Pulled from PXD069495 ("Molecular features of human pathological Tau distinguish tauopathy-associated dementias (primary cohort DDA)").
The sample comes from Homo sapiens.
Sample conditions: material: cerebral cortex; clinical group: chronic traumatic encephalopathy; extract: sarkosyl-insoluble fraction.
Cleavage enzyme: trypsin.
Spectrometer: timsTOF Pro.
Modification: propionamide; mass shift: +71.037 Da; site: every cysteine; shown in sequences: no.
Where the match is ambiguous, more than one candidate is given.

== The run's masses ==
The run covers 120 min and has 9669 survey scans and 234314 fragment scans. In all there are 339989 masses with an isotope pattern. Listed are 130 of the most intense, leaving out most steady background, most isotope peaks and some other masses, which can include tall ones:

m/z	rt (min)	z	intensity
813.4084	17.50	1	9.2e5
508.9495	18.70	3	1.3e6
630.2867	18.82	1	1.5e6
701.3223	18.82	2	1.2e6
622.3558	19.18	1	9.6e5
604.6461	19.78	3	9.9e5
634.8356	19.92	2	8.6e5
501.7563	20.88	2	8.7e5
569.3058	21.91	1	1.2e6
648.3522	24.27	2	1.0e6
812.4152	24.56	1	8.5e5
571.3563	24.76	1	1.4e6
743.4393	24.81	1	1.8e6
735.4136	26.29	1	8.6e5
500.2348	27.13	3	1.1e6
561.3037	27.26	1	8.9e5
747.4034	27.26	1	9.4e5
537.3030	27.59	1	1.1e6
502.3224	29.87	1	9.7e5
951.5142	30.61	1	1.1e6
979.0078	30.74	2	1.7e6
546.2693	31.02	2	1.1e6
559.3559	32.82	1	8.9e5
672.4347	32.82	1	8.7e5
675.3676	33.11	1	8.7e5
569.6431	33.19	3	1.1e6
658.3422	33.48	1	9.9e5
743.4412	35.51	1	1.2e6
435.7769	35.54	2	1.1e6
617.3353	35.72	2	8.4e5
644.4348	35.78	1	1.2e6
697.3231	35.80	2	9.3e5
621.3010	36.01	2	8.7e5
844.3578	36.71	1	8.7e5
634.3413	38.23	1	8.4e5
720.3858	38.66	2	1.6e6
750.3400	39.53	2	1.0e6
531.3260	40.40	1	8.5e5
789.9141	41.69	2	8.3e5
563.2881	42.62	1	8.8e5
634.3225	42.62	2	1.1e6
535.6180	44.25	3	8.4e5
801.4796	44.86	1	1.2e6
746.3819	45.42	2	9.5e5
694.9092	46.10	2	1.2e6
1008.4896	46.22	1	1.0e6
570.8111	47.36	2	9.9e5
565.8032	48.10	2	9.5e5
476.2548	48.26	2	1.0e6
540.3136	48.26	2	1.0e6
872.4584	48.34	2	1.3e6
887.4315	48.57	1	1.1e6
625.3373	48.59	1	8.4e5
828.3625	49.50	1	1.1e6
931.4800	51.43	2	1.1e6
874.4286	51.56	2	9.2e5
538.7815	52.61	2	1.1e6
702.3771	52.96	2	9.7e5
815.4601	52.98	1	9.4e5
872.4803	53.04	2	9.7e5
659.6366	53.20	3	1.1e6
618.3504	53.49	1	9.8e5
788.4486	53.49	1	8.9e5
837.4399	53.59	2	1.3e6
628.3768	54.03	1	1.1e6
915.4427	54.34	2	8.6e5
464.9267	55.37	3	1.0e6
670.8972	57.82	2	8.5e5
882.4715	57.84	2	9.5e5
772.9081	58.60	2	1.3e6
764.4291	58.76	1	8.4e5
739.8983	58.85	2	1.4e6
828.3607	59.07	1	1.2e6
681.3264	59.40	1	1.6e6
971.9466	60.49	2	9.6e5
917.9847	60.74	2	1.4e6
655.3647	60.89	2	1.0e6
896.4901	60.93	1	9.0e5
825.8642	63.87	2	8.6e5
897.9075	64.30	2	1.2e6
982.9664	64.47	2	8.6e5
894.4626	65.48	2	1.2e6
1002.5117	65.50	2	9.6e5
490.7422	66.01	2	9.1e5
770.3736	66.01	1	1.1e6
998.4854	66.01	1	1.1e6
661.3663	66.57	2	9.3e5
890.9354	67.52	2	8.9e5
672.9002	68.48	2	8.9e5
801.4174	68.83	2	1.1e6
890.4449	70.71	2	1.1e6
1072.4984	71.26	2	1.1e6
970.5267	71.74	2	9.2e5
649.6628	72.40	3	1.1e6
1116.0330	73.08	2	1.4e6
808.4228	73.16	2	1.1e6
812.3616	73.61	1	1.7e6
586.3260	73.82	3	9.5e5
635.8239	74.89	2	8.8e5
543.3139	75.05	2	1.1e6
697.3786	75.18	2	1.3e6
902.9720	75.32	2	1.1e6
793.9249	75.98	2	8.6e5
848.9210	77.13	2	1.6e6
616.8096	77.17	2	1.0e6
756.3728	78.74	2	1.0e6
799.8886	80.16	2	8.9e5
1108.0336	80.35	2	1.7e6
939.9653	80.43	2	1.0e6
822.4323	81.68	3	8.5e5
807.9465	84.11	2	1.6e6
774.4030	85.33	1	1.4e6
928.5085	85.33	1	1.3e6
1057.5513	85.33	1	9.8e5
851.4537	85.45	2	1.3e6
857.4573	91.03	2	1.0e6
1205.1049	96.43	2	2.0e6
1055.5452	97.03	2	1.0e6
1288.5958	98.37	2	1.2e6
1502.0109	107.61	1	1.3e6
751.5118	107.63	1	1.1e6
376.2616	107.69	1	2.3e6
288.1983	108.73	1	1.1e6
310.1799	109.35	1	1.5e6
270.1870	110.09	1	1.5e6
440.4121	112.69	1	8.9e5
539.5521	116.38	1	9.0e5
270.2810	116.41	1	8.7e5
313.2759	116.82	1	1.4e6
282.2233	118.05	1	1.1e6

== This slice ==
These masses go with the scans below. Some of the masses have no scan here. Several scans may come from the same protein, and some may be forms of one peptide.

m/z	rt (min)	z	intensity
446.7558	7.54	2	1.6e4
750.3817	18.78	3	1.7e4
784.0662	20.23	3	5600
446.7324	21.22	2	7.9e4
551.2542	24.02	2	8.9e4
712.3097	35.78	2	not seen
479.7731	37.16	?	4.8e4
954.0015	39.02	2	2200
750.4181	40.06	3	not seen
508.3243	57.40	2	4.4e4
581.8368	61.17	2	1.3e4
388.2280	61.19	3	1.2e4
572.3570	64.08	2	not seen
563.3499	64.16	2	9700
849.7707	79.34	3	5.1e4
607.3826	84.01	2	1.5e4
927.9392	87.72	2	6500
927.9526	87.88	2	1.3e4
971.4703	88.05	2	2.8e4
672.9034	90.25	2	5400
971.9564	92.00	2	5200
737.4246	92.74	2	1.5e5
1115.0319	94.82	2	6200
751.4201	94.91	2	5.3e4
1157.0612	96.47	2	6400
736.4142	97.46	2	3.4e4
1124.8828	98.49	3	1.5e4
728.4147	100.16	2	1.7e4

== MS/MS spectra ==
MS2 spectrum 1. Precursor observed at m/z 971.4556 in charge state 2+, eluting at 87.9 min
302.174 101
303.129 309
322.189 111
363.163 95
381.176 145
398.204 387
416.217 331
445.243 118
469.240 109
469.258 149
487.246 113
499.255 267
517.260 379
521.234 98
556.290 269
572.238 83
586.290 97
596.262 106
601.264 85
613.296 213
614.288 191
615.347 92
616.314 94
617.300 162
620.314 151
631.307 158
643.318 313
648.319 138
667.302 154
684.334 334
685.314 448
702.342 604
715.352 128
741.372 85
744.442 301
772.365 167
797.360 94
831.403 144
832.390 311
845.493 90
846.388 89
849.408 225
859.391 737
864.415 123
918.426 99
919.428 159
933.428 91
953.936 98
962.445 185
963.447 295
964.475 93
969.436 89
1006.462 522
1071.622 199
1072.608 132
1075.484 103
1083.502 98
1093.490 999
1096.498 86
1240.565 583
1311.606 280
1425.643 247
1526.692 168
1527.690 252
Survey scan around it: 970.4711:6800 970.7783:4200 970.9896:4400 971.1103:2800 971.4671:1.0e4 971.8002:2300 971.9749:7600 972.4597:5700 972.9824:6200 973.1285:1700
Peptide: SQSLTNAFSFSESSFFR (confident, 99%)
Ions assigned: 302.174: internal SLT, 303.129: b3, 322.189: y2, 398.204: b4-H2O, 416.217: b4, 469.258: y3, 499.255: b5-H2O, 517.260: b5, 556.290: y4, 613.296: b6-H2O, 614.288: b6-NH3, 631.307: b6, 643.318: y5, 684.334: b7-H2O, 685.314: b7-NH3, 702.342: b7, 772.365: y6, 831.403: b8-H2O, 832.390: b8-NH3, 849.408: b8, 859.391: y7, 918.426: b9-H2O, 919.428: b9-NH3, 962.445: precursor-H2O++, 1006.462: y8, 1075.484: y9-H2O, 1083.502: b10, 1093.490: y9, 1240.565: y10, 1311.606: y11, 1425.643: y12, 1526.692: y13, 1527.690: y13 iso1

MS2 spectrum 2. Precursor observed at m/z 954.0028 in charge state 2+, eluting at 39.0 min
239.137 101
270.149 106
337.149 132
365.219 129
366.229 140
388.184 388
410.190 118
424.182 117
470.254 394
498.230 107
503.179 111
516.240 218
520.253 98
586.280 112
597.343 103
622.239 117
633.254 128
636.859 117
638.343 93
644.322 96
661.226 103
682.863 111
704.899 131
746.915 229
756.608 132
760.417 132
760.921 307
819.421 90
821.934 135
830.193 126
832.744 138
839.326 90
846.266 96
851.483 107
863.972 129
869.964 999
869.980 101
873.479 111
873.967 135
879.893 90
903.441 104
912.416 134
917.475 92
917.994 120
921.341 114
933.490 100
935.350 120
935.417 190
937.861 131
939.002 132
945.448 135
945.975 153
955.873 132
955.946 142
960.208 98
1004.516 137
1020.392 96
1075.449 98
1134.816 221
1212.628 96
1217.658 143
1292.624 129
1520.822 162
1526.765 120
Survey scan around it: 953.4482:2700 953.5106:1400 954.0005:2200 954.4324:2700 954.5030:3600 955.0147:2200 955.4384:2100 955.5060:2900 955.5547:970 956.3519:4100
Peptide: TPALSPQRPLTTQQPQSG (leaning, 70%) or other (doubtful, 30%)
Ions assigned: 270.149: b3, 365.219: b4-H2O, 388.184: y4, 470.254: b5, 498.230: y5-H2O, 516.240: y5, 760.417: b14++, 819.421: y15++, 851.483: b8, 863.972: b16-H2O++, 1212.628: y11

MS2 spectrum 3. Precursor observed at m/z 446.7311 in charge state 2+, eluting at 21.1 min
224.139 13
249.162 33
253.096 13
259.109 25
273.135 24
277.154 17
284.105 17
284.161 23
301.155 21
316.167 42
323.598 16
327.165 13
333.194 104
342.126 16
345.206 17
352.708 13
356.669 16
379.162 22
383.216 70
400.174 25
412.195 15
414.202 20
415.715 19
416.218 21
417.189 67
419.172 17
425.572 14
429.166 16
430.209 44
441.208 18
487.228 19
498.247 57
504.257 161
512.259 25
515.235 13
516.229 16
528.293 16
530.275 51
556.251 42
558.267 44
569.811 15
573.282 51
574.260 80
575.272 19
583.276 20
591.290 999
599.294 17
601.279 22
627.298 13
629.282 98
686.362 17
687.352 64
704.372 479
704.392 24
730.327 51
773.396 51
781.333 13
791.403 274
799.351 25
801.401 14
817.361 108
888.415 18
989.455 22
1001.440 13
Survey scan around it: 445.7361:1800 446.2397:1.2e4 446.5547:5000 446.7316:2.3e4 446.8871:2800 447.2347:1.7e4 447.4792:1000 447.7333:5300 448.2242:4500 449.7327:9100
Peptide: TSISGNWK (confident, 99%)
Ions assigned: 284.161: b3-H2O, 316.167: y2-NH3, 333.194: y2, 430.209: y3-NH3, 487.228: y4-NH3, 504.257: y4, 573.282: y5-H2O, 574.260: y5-NH3, 591.290: y5, 686.362: y6-H2O, 687.352: y6-NH3, 704.372: y6, 773.396: y7-H2O, 791.403: y7
Looks chimeric with: YLATASTMDHAR/3 at m/z 446.22, with 277.154: b2, 383.216: y3, 629.282: y5, 730.327: y6, 817.361: y7

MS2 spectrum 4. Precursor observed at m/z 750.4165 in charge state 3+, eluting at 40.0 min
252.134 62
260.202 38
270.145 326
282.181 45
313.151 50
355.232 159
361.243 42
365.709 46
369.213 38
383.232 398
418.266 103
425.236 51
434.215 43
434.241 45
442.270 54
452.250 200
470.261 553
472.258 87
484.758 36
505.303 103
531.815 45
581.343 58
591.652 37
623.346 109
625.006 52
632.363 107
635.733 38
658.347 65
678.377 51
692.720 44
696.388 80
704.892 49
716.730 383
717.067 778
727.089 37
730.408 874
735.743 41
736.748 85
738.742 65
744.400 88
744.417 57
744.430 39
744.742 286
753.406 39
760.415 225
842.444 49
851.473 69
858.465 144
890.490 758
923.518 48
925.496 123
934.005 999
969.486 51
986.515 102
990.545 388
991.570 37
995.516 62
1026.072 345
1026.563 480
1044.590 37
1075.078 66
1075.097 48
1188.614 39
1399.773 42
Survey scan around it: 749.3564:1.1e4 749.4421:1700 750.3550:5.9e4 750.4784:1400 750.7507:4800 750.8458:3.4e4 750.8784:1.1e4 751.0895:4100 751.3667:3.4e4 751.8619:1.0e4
Peptide: TPALSPQRPLTTQQPQSGTLK (confident, 98%)
Ions assigned: 252.134: b3-H2O, 270.145: b3, 282.181: internal PAL, 313.151: internal SPQ, 355.232: a4, 361.243: y3, 365.709: y7++, 369.213: internal PALS, 383.232: b4, 418.266: y4, 452.250: b5-H2O, 470.261: b5, 484.758: y9-H2O++, 505.303: y5, 623.346: b12-H2O++, 632.363: b12++, 696.388: b13++, 716.730: y20+++, 717.067: y20+++ iso1, 730.408: y7, 744.417: precursor-H2O+++, 744.742: precursor-NH3+++, 760.415: b14++, 851.473: b8, 858.465: y8, 890.490: y16++, 925.496: y17-NH3++, 934.005: y17++, 969.486: y9-NH3, 986.515: y9, 990.545: y18++, 995.516: b19++, 1026.072: y19++, 1044.590: b10-NH3, 1188.614: y11

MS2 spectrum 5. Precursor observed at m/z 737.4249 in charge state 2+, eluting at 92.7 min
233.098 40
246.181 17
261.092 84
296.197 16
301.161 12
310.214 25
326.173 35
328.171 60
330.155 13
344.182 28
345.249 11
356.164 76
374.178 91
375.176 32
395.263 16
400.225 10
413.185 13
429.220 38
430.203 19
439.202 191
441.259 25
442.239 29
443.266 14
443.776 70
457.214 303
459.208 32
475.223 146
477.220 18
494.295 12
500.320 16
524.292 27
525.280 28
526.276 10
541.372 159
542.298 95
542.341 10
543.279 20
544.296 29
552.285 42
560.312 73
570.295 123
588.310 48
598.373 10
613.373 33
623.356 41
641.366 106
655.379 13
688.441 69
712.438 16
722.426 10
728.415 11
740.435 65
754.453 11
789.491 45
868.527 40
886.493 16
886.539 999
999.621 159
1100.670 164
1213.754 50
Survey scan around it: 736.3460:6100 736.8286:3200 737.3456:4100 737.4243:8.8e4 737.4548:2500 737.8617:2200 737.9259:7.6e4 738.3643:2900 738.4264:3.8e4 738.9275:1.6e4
Peptide: EMLTLPTFPVVVK (confident, 99%)
Ions assigned: 233.098: a2, 246.181: y2, 261.092: b2, 296.197: internal PVV, 345.249: y3, 356.164: b3-H2O, 374.178: b3, 443.266: internal FPVV, 443.776: y8++, 457.214: b4-H2O, 475.223: b4, 500.320: y9++, 541.372: y5, 542.298: internal PTFPV, 560.312: a5, 570.295: b5-H2O, 588.310: b5, 598.373: y11-H2O++, 641.366: internal PTFPVV, 688.441: y6, 728.415: precursor-H2O++, 789.491: y7, 868.527: y8-H2O, 886.539: y8, 999.621: y9, 1100.670: y10, 1213.754: y11

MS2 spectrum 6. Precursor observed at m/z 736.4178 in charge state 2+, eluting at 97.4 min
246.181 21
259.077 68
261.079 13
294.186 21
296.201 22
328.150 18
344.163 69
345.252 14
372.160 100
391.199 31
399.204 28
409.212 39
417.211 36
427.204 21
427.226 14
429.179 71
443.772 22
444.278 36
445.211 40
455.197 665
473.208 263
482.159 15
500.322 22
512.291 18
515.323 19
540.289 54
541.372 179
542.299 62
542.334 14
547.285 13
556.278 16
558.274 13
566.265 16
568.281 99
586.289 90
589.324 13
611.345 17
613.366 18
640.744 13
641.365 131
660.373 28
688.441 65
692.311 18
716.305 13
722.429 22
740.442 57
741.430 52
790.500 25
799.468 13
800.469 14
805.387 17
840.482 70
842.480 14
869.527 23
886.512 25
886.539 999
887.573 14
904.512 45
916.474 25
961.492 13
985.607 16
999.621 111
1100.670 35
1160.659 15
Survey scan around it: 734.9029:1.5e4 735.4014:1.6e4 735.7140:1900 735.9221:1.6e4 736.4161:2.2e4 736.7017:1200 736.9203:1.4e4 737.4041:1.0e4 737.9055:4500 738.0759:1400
Relative to scan 5, this peptide measures about 2.01 Da lighter. Recurring here: scan 5's y3, y5, y6, y8, y8++, y9, y9++ and y10. Shifted by that mass: scan 5's b2 to 259.077, b3 to 372.160, b4 to 473.208, b5 to 586.289.
Peptide: (-18.01)-EM(+15.99)LTLPTFPVVVK (leaning, 75%) or other (doubtful, 25%)
Ions assigned: 246.181: y2, 259.077: b2, 344.163: a3, 345.252: y3, 372.160: b3, 409.212: b4-CH4SO, 443.772: y8++, 445.211: a4, 455.197: b4-H2O, 473.208: b4, 500.322: y9++, 541.372: y5, 542.299: internal PTFPV, 542.334: y10-NH3++, 568.281: b5-H2O, 586.289: b5, 641.365: internal PTFPVV, 688.441: y6, 869.527: y8-NH3, 886.539: y8, 999.621: y9, 1100.670: y10

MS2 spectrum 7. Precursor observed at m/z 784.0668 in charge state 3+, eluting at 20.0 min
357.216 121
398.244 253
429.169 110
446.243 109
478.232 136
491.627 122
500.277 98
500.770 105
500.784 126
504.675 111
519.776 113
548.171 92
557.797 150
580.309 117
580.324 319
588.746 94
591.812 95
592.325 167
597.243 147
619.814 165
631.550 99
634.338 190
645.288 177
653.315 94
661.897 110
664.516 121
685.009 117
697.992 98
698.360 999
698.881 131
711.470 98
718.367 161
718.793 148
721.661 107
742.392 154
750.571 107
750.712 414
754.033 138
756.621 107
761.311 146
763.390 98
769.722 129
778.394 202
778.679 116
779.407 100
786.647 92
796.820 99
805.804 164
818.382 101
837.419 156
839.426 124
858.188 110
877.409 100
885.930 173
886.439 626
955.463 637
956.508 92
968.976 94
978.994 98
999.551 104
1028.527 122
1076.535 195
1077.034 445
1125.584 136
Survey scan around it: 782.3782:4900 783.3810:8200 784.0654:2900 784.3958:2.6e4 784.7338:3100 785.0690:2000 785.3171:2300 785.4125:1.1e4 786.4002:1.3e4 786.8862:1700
Peptide: TPPQRPPPQGGPGQPQGM(+15.99)QPPGK (fairly confident, 90%)
Ions assigned: 398.244: y4, 446.243: y9-CH4SO++, 478.232: y9++, 500.277: b9++, 519.776: b10-H2O++, 580.324: b5, 634.338: b13++, 698.360: b14++, 778.394: precursor-NH3+++, 837.419: y17++, 839.426: b17++, 877.409: y18-NH3++, 885.930: y18++, 955.463: y9, 999.551: b9, 1076.535: y21++, 1077.034: y21++ iso1

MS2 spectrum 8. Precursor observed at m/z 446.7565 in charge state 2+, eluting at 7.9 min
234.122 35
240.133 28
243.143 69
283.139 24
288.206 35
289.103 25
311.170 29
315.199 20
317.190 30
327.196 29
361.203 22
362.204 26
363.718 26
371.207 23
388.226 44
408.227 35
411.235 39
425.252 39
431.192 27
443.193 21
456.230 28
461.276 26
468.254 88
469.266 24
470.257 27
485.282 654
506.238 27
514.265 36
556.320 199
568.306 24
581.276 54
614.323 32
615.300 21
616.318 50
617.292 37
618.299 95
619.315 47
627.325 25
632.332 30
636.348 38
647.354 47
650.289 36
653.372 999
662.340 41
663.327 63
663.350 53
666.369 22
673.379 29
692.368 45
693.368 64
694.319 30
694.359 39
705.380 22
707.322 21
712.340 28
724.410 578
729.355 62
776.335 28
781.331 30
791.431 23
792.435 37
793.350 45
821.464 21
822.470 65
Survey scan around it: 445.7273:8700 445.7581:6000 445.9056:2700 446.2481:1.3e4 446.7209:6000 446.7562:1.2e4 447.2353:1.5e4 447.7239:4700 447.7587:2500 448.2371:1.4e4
Peptide: APAPAPAAAR (confident, 99%)
Ions assigned: 240.133: b3, 243.143: y5++, 311.170: internal APAA, 317.190: y3, 327.196: y7++, 371.207: y4-NH3, 388.226: y4, 408.227: b5, 411.235: y9++, 468.254: y5-NH3, 485.282: y5, 556.320: y6, 636.348: y7-NH3, 647.354: b8, 653.372: y7, 724.410: y8, 821.464: y9

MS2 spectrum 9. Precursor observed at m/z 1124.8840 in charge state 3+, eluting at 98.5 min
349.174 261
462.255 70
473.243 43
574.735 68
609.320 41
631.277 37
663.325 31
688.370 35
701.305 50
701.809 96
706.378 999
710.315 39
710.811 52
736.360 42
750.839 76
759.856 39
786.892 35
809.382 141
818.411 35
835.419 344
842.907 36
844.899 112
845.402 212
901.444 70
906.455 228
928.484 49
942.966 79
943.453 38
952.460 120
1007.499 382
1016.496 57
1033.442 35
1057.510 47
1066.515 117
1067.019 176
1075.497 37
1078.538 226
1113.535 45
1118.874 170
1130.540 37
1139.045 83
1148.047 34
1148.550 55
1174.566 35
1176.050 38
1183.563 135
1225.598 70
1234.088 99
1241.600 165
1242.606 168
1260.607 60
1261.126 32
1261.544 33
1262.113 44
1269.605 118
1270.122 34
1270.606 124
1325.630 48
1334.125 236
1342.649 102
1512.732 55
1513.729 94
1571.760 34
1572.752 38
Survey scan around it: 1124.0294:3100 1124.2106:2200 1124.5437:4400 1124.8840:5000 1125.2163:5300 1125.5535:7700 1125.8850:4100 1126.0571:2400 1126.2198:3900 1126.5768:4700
Peptide: VENHYDFQDIASVVALTQTYATAEPFIDSK (confident, 99%)
Ions assigned: 349.174: y3, 462.255: y4, 574.735: b9++, 609.320: y5, 631.277: b10++, 663.325: y12-NH3++, 688.370: y6-H2O, 701.305: b12-H2O++, 701.809: b12-NH3++, 706.378: y6, 710.315: b12++, 710.811: b12++ iso1, 750.839: b13-H2O++, 759.856: b13++, 809.382: b14++, 835.419: y7, 844.899: b15++, 845.402: b15++ iso1, 901.444: b16++, 906.455: y8, 942.966: b17-H2O++, 943.453: b17-NH3++, 1007.499: y9, 1033.442: b8, 1057.510: b19-H2O++, 1066.515: b19++, 1067.019: b19++ iso1, 1078.538: y10, 1118.874: precursor-H2O+++, 1139.045: b20-H2O++, 1148.047: b20++, 1148.550: b20++ iso1, 1174.566: b21-H2O++, 1183.563: b21++, 1234.088: b22++, 1241.600: y11, 1242.606: y11 iso1, 1260.607: b23-H2O++, 1261.544: b10, 1269.605: b23++, 1325.630: y12-NH3, 1334.125: b24++, 1342.649: y12, 1512.732: b27++, 1571.760: y14, 1572.752: y28++

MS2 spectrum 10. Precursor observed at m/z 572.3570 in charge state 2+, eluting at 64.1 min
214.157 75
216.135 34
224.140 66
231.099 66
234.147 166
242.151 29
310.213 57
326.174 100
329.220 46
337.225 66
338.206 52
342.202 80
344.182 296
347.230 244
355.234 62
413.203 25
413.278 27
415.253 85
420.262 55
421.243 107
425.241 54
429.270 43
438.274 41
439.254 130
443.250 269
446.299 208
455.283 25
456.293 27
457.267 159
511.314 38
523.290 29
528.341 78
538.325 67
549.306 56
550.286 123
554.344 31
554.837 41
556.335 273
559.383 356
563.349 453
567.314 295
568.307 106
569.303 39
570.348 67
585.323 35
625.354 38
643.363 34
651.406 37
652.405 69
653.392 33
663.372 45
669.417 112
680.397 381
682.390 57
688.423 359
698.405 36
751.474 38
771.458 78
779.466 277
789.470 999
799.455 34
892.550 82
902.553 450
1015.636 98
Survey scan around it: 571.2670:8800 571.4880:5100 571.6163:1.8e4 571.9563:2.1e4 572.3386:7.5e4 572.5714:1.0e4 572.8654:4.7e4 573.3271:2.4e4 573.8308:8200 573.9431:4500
Peptide: QLITELVISK (confident, 99%)
Ions assigned: 214.157: a2, 216.135: y2-H2O, 224.140: b2-H2O, 231.099: internal TE, 234.147: y2, 242.151: b2, 329.220: y3-H2O, 337.225: b3-H2O, 338.206: b3-NH3, 342.202: internal ELV, 344.182: internal ITE, 347.230: y3, 355.234: b3, 413.278: internal LVIS, 429.270: y4-NH3, 438.274: b4-H2O, 439.254: b4-NH3, 443.250: internal TELV, 446.299: y4, 455.283: internal ELVI, 457.267: internal LITE, 559.383: y5, 563.349: precursor-H2O++, 567.314: b5-H2O, 585.323: b5, 680.397: b6-H2O, 688.423: y6, 698.405: b6, 771.458: y7-H2O, 779.466: b7-H2O, 789.470: y7, 892.550: b8-H2O, 902.553: y8, 1015.636: y9

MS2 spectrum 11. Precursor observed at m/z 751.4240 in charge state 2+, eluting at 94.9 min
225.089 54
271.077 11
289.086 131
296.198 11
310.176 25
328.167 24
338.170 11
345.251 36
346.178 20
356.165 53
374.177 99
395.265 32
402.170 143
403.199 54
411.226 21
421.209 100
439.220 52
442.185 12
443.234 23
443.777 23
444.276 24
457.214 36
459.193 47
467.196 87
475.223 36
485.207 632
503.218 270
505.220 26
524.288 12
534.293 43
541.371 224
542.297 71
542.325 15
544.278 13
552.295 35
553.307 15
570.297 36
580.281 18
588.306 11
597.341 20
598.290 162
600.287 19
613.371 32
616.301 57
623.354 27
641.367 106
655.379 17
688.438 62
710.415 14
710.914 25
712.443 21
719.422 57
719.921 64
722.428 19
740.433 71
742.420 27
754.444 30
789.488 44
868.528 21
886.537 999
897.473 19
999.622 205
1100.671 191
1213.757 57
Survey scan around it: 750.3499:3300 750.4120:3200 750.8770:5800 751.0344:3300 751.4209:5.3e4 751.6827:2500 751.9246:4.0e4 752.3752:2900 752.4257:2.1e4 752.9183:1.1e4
Relative to scan 5, this peptide measures about 28.00 Da heavier. The peaks in common include that scan's y5, y6, y7, y8, y8++, y9, y10 and y11. Moved by the same mass: scan 5's b2 to 289.086, b3 to 402.170, b4 to 503.218, b5 to 616.301.
Peptide: (+27.99)-EMLTLPTFPVVVK (fairly confident, 90%)
Ions assigned: 271.077: b2-H2O, 289.086: b2, 296.198: internal PVV, 328.167: internal MLT-H2O, 345.251: y3, 346.178: internal MLT, 374.177: a3, 395.265: internal PVVV, 402.170: b3, 443.777: y8++, 444.276: y8++ iso1, 475.223: a4, 485.207: b4-H2O, 503.218: b4, 541.371: y5, 542.297: internal PTFPV, 542.325: y10-NH3++, 588.306: a5, 598.290: b5-H2O, 616.301: b5, 641.367: internal PTFPVV, 688.438: y6, 742.420: precursor-H2O++, 789.488: y7, 868.528: y8-H2O, 886.537: y8, 999.622: y9, 1100.671: y10, 1213.757: y11

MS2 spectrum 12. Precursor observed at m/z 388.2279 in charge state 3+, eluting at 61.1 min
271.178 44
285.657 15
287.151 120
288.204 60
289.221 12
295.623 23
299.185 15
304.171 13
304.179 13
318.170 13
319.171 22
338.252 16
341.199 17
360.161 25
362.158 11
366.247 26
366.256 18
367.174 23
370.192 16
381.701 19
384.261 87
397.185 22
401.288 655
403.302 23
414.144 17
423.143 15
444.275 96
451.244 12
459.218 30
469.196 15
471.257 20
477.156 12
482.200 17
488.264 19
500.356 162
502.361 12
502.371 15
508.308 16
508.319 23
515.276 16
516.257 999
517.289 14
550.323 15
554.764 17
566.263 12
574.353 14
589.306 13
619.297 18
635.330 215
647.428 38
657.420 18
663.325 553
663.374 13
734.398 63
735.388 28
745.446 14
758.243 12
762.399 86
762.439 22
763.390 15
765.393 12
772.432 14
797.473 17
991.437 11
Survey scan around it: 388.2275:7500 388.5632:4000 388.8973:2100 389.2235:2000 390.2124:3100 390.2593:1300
Peptide: FRPDFVLIR (confident, 99%)
Ions assigned: 271.178: y2-NH3, 287.151: b2-NH3, 288.204: y2, 304.179: b2, 381.701: b6++, 384.261: y3-NH3, 401.288: y3, 488.264: a4, 500.356: y4, 508.308: y8++, 516.257: b4, 635.330: a5, 647.428: y5, 663.325: b5, 734.398: a6, 762.399: b6

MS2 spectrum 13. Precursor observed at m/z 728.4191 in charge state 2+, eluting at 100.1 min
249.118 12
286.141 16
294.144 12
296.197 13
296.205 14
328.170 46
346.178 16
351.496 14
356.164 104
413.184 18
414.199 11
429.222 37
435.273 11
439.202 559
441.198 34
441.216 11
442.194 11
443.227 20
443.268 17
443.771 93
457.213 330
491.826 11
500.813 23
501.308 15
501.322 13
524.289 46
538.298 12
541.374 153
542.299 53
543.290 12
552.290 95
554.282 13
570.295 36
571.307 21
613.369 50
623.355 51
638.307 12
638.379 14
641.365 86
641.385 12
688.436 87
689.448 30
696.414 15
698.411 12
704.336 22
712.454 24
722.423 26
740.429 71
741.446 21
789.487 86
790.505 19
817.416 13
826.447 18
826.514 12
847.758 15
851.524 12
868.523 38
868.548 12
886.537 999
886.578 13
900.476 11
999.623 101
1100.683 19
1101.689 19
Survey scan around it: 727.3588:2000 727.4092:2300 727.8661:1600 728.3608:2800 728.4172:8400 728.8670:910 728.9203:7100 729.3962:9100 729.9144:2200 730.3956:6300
Against scan 5, this peptide measures about 18.01 Da lighter. Recurring here: scan 5's y5, y6, y7, y8, y8++, y9 and y10. Moved by the same mass: that scan's b3 to 356.164, b4 to 457.213, b5 to 570.295.
Peptide: (-18.01)-EMLTLPTFPVVVK (leaning, 75%) or other (doubtful, 25%)
Ions assigned: 296.197: internal PVV, 328.170: a3, 346.178: internal MLT, 356.164: b3, 439.202: b4-H2O, 443.227: internal PTFP, 443.268: internal FPVV, 443.771: y8++, 457.213: b4, 541.374: y5, 542.299: a5, 552.290: b5-H2O, 570.295: b5, 641.365: internal PTFPVV, 688.436: y6, 789.487: y7, 868.523: y8-H2O, 886.537: y8, 999.623: y9, 1100.683: y10, 1101.689: y10 iso1

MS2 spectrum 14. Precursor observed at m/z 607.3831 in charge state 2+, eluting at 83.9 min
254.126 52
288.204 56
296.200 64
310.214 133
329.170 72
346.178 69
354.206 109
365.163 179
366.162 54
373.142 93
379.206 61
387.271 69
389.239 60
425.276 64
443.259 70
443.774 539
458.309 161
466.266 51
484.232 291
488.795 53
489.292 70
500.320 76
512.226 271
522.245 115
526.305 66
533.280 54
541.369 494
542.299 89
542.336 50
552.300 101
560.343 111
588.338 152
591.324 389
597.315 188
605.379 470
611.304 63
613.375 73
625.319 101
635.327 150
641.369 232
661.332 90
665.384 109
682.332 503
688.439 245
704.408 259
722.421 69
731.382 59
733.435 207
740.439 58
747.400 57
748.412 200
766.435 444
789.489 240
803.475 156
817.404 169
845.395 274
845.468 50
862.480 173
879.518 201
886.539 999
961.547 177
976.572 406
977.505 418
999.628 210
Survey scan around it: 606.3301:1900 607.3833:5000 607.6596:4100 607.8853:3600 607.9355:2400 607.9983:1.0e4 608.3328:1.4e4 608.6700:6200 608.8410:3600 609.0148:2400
Compared with scan 5, this peptide measures about 260.08 Da lighter. The peaks in common include scan 5's y5, y6, y7, y8, y8++, y9 and y9++.
Peptide: LTLPTFPVVVK (confident, 99%)
Ions assigned: 296.200: internal PVV, 310.214: b3-H2O, 346.178: internal PTF, 425.276: b4, 443.774: y8++, 500.320: y9++, 541.369: y5, 542.299: internal PTFPV, 641.369: internal PTFPVV, 688.439: y6, 789.489: y7, 886.539: y8, 999.628: y9

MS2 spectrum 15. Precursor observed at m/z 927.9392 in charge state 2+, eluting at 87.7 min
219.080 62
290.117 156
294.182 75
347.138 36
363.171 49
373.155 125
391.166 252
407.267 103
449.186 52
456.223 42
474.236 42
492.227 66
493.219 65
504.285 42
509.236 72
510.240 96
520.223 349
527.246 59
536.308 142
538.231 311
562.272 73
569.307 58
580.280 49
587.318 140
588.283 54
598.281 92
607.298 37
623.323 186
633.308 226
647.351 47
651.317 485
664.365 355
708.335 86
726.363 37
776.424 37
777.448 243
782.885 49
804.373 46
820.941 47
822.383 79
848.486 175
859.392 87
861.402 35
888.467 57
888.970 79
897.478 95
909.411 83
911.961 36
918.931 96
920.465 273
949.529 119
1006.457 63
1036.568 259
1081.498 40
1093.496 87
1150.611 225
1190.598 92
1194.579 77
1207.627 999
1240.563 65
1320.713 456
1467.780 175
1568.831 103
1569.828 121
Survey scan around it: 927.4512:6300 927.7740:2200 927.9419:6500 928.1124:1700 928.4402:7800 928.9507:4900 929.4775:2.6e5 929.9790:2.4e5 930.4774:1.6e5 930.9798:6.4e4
Against scan 1, the neutral mass is about 87.03 Da lighter. Recurring here: scan 1's y7, y8, y9 and y10.
Peptide: QSLTNAFSFSESSFFR (leaning, 75%) or other (doubtful, 25%)
Ions assigned: 527.246: b5-NH3, 598.281: b6-NH3, 859.392: y7, 918.931: precursor-H2O++, 1006.457: y8, 1093.496: y9, 1240.563: y10

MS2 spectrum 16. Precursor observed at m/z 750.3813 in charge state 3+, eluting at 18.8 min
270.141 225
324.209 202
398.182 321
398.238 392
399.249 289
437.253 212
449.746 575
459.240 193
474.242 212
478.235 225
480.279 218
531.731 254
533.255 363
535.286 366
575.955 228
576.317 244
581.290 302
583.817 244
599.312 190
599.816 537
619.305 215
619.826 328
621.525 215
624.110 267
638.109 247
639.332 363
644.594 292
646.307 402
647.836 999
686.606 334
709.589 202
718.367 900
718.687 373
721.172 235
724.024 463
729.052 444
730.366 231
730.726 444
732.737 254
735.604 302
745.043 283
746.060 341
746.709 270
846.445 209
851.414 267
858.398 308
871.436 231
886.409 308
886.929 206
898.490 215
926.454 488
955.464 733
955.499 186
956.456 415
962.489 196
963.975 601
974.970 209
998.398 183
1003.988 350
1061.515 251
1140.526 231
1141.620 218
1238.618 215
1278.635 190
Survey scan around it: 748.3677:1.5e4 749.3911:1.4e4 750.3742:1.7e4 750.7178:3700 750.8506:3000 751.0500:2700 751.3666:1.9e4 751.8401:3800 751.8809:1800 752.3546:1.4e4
Against scan 7, the neutral mass is about 101.06 Da lighter. Recurring here: scan 7's y4, y9 and y9++. Shifted by that mass, divided by the ion's charge: scan 7's b9 to 898.490 (b8 here), b9++ to 449.746 (b8++ here), b13++ to 583.817 (b12++ here), b14++ to 647.836 (b13++ here).
Peptide: PPQRPPPQGGPGQPQGM(+15.99)QPPGK (confident, 98%)
Ions assigned: 398.238: y4, 449.746: b8++, 478.235: y9++, 576.317: b5, 583.817: b12++, 619.305: y12++, 639.332: b13-NH3++, 647.836: b13++, 730.366: y7, 858.398: y8, 898.490: b8, 926.454: b18++, 955.464: y9, 955.499: b9, 963.975: y19++, 974.970: b19++, 1140.526: y11

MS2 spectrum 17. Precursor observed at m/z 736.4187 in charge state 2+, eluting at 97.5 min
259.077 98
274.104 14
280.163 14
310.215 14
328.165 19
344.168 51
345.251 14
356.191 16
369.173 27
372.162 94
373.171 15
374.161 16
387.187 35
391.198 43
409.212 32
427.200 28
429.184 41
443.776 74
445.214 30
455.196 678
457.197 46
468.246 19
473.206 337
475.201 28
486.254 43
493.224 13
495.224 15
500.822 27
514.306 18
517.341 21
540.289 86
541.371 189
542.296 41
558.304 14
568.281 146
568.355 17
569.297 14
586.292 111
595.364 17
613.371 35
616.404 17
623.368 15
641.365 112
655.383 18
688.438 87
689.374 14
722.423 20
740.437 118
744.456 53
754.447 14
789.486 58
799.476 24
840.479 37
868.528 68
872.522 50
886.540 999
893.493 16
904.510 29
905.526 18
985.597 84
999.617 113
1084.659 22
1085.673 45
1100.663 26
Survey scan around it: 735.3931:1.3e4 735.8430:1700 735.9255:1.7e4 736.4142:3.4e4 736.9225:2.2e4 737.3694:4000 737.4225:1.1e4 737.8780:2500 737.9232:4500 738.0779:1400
Compared with scan 5, this peptide measures about 2.01 Da lighter. The peaks in common include that scan's y3, y5, y6, y7, y8, y8++, y9 and y10. Moved by the same mass: that scan's b2 to 259.077, b3 to 372.162, b4 to 473.206, b5 to 586.292.
Peptide: (-18.01)-EM(+15.99)LTLPTFPVVVK (leaning, 75%) or other (doubtful, 25%)
Ions assigned: 259.077: b2, 344.168: a3, 345.251: y3, 372.162: b3, 409.212: b4-CH4SO, 443.776: y8++, 445.214: a4, 455.196: b4-H2O, 473.206: b4, 541.371: y5, 542.296: internal PTFPV, 568.281: b5-H2O, 586.292: b5, 641.365: internal PTFPVV, 688.438: y6, 789.486: y7, 868.528: y8-H2O, 886.540: y8, 999.617: y9, 1100.663: y10

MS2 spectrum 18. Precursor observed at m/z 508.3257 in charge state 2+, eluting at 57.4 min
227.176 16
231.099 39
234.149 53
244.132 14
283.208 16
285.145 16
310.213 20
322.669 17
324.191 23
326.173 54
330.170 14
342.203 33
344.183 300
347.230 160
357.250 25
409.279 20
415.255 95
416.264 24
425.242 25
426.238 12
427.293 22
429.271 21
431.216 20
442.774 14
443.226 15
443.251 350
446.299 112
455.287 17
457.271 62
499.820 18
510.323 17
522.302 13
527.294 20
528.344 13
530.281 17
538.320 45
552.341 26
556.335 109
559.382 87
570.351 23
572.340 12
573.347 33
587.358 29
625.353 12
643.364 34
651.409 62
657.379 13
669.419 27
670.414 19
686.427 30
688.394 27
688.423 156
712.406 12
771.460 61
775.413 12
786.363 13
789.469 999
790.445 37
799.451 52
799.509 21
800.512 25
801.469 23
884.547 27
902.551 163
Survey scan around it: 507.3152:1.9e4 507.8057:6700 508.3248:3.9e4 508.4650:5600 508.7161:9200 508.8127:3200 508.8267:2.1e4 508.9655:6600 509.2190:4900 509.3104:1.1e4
Relative to scan 10, the neutral mass is about 128.06 Da lighter. Recurring here: that scan's y3, y4, y5, y6, y7 and y8. Shifted by that mass: that scan's b3 to 227.176 (b2 here), b5 to 457.271 (b4 here), b6 to 570.351 (b5 here).
Peptide: LITELVISK (confident, 99%)
Ions assigned: 227.176: b2, 231.099: internal TE, 310.213: b3-H2O, 324.191: internal ELV-H2O, 326.173: internal ITE-H2O, 342.203: internal ELV, 344.183: internal ITE, 347.230: y3, 429.271: y4-NH3, 442.774: y8-H2O++, 443.251: internal TELV, 446.299: y4, 455.287: internal ELVI, 457.271: b4, 552.341: b5-H2O, 559.382: y5, 570.351: b5, 651.409: b6-H2O, 669.419: b6, 670.414: y6-H2O, 688.423: y6, 771.460: y7-H2O, 789.469: y7, 884.547: y8-H2O, 902.551: y8

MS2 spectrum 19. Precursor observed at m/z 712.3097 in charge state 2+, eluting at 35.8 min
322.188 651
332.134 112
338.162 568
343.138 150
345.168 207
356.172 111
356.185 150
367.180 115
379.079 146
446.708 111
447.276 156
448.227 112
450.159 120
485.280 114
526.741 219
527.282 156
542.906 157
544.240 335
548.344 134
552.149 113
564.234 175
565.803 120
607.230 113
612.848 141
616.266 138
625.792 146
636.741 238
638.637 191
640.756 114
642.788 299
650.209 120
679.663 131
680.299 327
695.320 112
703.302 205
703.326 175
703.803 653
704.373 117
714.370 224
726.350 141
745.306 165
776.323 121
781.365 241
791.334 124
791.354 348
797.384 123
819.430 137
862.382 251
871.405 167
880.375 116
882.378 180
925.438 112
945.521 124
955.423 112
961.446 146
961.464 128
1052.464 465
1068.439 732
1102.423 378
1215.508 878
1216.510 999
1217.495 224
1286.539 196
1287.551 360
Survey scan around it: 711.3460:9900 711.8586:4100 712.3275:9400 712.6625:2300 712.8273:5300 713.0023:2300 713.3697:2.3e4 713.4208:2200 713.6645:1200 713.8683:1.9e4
Peptide: HAFGMAENEDFR (confident, 99%)
Ions assigned: 322.188: y2, 338.162: b3-H2O, 356.172: b3, 680.299: y5, 703.302: precursor-H2O++, 791.334: y6-H2O, 880.375: y7, 1068.439: y9, 1102.423: b10, 1215.508: y10, 1216.510: y10 iso1, 1286.539: y11

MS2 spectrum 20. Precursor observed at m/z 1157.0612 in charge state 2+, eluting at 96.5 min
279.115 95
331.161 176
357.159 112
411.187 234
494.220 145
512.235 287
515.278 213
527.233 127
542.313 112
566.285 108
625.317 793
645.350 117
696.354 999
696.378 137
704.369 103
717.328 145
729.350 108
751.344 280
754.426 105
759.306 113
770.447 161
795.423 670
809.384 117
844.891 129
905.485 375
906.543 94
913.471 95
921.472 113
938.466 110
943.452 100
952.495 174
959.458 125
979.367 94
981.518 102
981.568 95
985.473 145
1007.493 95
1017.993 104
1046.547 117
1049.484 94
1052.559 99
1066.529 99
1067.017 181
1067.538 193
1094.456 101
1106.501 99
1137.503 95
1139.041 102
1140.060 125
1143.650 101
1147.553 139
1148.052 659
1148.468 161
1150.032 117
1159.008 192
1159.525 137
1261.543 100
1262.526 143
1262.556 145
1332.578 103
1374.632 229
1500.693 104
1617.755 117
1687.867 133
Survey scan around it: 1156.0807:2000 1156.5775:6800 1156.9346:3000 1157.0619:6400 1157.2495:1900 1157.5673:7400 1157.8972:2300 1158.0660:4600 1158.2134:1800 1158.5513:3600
Compared with scan 9, the neutral mass is about 1059.52 Da lighter. Recurring here: scan 9's b10, b14++, b15++ and b19++. Moved by the same mass: scan 9's y14 to 512.235 (y4 here).
Peptide: VENHYDFQDIASVVALTQTY (fairly confident, 90%)
Ions assigned: 331.161: internal TQT, 411.187: y3, 494.220: y4-H2O, 512.235: y4, 625.317: y5, 696.354: y6, 751.344: b13-NH3++, 795.423: y7, 809.384: b14++, 844.891: b15++, 943.452: b17-NH3++, 981.518: y9, 1007.493: b18-NH3++, 1052.559: y10, 1066.529: b19++, 1148.052: precursor-H2O++, 1148.468: b9, 1261.543: b10, 1262.556: b10 iso1, 1332.578: b11, 1500.693: b13-H2O, 1617.755: b14

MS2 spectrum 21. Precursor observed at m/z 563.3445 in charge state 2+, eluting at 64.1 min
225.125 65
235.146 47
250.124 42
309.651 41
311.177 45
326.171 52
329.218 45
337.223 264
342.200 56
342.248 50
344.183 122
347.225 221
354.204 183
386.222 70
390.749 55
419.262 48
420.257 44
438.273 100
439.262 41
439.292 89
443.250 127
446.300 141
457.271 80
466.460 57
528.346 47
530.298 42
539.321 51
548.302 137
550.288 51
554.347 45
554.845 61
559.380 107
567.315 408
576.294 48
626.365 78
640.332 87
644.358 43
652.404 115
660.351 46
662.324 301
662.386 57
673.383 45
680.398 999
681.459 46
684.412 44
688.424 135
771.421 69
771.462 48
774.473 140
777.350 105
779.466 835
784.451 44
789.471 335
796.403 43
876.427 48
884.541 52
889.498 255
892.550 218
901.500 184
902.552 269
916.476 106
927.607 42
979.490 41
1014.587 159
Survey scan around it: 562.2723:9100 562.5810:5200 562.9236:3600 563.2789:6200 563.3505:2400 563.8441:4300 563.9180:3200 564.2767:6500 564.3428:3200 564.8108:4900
Peptide: no peptide assigned

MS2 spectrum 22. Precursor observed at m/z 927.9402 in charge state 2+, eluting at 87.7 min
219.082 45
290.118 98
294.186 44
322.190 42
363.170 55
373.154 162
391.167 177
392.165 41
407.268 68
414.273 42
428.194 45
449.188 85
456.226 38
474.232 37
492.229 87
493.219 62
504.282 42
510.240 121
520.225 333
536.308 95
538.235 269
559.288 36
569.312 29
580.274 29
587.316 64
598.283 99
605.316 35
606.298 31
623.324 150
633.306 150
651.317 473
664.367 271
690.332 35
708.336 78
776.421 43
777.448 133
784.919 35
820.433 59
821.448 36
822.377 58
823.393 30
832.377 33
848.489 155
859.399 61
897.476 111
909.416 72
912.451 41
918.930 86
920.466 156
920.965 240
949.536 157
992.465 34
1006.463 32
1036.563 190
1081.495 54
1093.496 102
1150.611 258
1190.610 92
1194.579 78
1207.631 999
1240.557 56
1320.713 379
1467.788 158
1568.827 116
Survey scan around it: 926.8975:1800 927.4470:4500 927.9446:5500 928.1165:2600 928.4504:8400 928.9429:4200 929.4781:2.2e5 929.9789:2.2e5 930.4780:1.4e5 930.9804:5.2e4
Against scan 1, this peptide measures about 87.03 Da lighter. Recurring here: that scan's y2, y7, y8, y9 and y10.
Peptide: QSLTNAFSFSESSFFR (leaning, 70%) or other (doubtful, 30%)
Ions assigned: 322.190: y2, 538.235: y9-H2O++, 598.283: b6-NH3, 832.377: b8-NH3, 859.399: y7, 918.930: precursor-H2O++, 1006.463: y8, 1093.496: y9, 1240.557: y10

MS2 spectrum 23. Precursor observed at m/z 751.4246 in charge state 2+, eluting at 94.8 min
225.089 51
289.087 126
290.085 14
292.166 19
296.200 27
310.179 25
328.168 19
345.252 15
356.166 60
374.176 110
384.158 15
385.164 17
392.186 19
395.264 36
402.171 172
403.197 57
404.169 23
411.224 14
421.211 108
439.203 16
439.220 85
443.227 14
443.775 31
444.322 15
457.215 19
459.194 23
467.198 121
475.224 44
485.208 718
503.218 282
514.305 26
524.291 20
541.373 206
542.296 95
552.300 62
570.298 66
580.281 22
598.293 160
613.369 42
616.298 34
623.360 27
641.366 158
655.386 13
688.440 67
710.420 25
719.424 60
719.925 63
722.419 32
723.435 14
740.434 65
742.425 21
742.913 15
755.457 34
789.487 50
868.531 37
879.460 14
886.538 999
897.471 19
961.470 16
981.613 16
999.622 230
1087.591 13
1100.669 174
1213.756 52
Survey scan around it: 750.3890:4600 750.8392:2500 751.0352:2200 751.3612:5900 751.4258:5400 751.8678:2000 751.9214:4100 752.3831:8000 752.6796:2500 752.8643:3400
The same precursor as scan 11 and at about the same time. Recurring here: scan 11's y5, y6, y7, y8, y8++, y9, y10 and y11.
Peptide: (+27.99)-EMLTLPTFPVVVK (fairly confident, 90%)
Ions assigned: 289.087: b2, 296.200: internal PVV, 345.252: y3, 374.176: a3, 384.158: b3-H2O, 395.264: internal PVVV, 402.171: b3, 443.227: internal PTFP, 443.775: y8++, 444.322: y4, 475.224: a4, 485.208: b4-H2O, 503.218: b4, 541.373: y5, 542.296: internal PTFPV, 598.293: b5-H2O, 616.298: b5, 641.366: internal PTFPVV, 688.440: y6, 742.425: precursor-H2O++, 742.913: precursor-NH3++, 789.487: y7, 868.531: y8-H2O, 886.538: y8, 961.470: b8, 981.613: y9-H2O, 999.622: y9, 1100.669: y10, 1213.756: y11

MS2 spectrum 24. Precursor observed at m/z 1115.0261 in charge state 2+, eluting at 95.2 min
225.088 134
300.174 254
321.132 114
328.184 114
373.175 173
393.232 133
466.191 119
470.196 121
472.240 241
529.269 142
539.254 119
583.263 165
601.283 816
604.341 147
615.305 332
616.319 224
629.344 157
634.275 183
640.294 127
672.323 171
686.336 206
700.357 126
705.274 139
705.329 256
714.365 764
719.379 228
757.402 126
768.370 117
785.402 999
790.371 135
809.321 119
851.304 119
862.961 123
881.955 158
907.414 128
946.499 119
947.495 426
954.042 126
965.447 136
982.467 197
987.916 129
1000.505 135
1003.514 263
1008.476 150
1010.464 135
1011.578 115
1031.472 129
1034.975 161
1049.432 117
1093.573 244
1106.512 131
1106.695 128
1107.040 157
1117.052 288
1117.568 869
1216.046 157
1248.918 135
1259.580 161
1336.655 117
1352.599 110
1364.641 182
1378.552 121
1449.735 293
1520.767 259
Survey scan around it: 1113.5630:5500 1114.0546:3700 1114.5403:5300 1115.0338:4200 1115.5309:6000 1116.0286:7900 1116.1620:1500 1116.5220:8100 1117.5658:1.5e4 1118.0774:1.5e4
Peptide: LWVDTCSEMFGGLDICAVK (fairly confident, 90%)
Ions assigned: 300.174: b2, 604.341: y5, 615.305: b5, 719.379: y6, 946.499: y9, 965.447: y17++, 1093.573: y10, 1106.512: precursor-NH3++

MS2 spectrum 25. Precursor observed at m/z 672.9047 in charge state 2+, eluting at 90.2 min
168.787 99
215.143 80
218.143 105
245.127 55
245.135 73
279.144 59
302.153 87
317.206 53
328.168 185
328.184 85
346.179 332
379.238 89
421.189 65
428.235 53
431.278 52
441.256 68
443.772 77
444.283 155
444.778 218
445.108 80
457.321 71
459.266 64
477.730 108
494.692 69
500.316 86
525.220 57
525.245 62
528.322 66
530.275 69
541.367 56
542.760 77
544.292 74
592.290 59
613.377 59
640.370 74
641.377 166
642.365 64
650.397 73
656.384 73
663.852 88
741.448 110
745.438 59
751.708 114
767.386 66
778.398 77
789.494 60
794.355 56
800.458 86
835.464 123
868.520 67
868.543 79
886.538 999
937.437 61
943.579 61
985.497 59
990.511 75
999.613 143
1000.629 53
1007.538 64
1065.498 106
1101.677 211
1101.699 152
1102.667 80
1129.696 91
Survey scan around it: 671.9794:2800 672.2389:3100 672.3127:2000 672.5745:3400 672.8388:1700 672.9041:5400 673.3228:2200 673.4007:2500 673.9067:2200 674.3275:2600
Against scan 5, this peptide measures about 129.04 Da lighter. The peaks in common include scan 5's y5, y7, y8, y8++, y9 and y9++. Moved by the same mass: that scan's b3 to 245.135 (b2 here), b4 to 346.179 (b3 here), b5 to 459.266 (b4 here).
Peptide: MLTLPTFPVVVK (leaning, 75%) or other (doubtful, 25%)
Ions assigned: 245.135: b2, 328.168: b3-H2O, 346.179: b3, 441.256: b4-H2O, 443.772: y8++, 459.266: b4, 500.316: y9++, 541.367: y5, 789.494: y7, 868.520: y8-H2O, 886.538: y8, 999.613: y9

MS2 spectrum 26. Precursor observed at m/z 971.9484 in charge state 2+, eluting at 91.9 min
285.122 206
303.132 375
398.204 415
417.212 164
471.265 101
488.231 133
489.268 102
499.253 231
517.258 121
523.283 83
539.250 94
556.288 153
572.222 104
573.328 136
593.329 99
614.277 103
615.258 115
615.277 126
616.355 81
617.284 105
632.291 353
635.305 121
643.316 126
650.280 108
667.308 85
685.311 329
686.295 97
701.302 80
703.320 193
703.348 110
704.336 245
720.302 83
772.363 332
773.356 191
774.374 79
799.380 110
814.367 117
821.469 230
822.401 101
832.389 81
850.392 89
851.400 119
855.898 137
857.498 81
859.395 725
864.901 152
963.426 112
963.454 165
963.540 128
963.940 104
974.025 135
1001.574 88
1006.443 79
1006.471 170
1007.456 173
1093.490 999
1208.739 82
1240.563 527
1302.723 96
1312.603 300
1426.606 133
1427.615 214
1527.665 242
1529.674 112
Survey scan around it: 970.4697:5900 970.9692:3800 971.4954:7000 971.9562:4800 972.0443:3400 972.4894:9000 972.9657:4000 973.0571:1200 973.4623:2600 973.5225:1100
Compared with scan 1, the neutral mass is about 0.99 Da heavier. The peaks in common include scan 1's b5, y4, y5, y6, y7, y8, y9 and y10. Shifted by that mass: scan 1's b6 to 632.291, b7 to 703.320, b8 to 850.392, y12 to 1426.606, y13 to 1527.665.
Peptide: SQSLTN(+0.98)AFSFSESSFFR (fairly confident, 95%)
Ions assigned: 285.122: b3-H2O, 303.132: b3, 398.204: b4-H2O, 489.268: a5, 499.253: b5-H2O, 517.258: b5, 556.288: y4, 614.277: b6-H2O, 615.258: b6-NH3, 632.291: b6, 643.316: y5, 685.311: b7-H2O, 686.295: b7-NH3, 703.320: b7, 772.363: y6, 822.401: a8, 832.389: b8-H2O, 850.392: b8, 855.898: y15-NH3++, 859.395: y7, 963.426: precursor-NH3++, 1006.471: y8, 1093.490: y9, 1240.563: y10, 1426.606: y12, 1427.615: y12 iso1, 1527.665: y13

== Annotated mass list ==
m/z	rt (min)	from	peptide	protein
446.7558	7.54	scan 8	APAPAPAAAR	SYN2
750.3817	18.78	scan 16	PPQRPPPQGGPGQPQGM(+15.99)QPPGK	SYN2
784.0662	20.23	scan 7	TPPQRPPPQGGPGQPQGM(+15.99)QPPGK	SYN2
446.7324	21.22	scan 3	TSISGNWK	SYN2 (or a close relative)
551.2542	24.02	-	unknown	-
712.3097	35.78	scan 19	HAFGMAENEDFR	SYN2
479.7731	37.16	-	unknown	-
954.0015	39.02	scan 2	TPALSPQRPLTTQQPQSG (uncertain)	SYN2, if the peptide is right
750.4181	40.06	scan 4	TPALSPQRPLTTQQPQSGTLK	SYN2
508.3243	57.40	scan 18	LITELVISK	SYN2
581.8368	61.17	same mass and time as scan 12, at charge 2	FRPDFVLIR	SYN2
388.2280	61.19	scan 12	FRPDFVLIR	SYN2
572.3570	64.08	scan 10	QLITELVISK	SYN2
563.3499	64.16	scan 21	unknown	-
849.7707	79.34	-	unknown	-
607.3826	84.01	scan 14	LTLPTFPVVVK	SYN2
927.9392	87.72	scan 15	QSLTNAFSFSESSFFR (uncertain)	SYN2, if the peptide is right
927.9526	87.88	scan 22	QSLTNAFSFSESSFFR (uncertain)	SYN2, if the peptide is right
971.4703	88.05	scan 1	SQSLTNAFSFSESSFFR	SYN2
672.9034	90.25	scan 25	MLTLPTFPVVVK (uncertain)	SYN2, if the peptide is right
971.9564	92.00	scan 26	SQSLTN(+0.98)AFSFSESSFFR	SYN2
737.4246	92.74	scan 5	EMLTLPTFPVVVK	SYN2
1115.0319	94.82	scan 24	LWVDTCSEMFGGLDICAVK	SYN2
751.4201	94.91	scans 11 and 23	(+27.99)-EMLTLPTFPVVVK	SYN2
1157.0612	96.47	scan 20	VENHYDFQDIASVVALTQTY	SYN2
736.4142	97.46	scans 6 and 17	(-18.01)-EM(+15.99)LTLPTFPVVVK (uncertain)	SYN2, if the peptide is right
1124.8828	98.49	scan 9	VENHYDFQDIASVVALTQTYATAEPFIDSK	SYN2
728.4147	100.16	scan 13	(-18.01)-EMLTLPTFPVVVK (uncertain)	SYN2, if the peptide is right

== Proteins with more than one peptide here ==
- Scans 1, 3, 4, 5, 7, 8, 9, 10, 11, 12, 14, 16, 18, 19, 20, 23, 24 and 26: 15 peptides of Synapsin-2 (SYN2, Q92777). These scans cover residues 102-111, 178-186, 188-199, 257-269, 282-311, 329-336, 355-373, 404-413, 421-441, 448-470 and 540-556 of its 582 residues. 1 of the peptides could also come from a close relative. Scans 2, 6, 13, 15, 17, 22 and 25 may belong here too.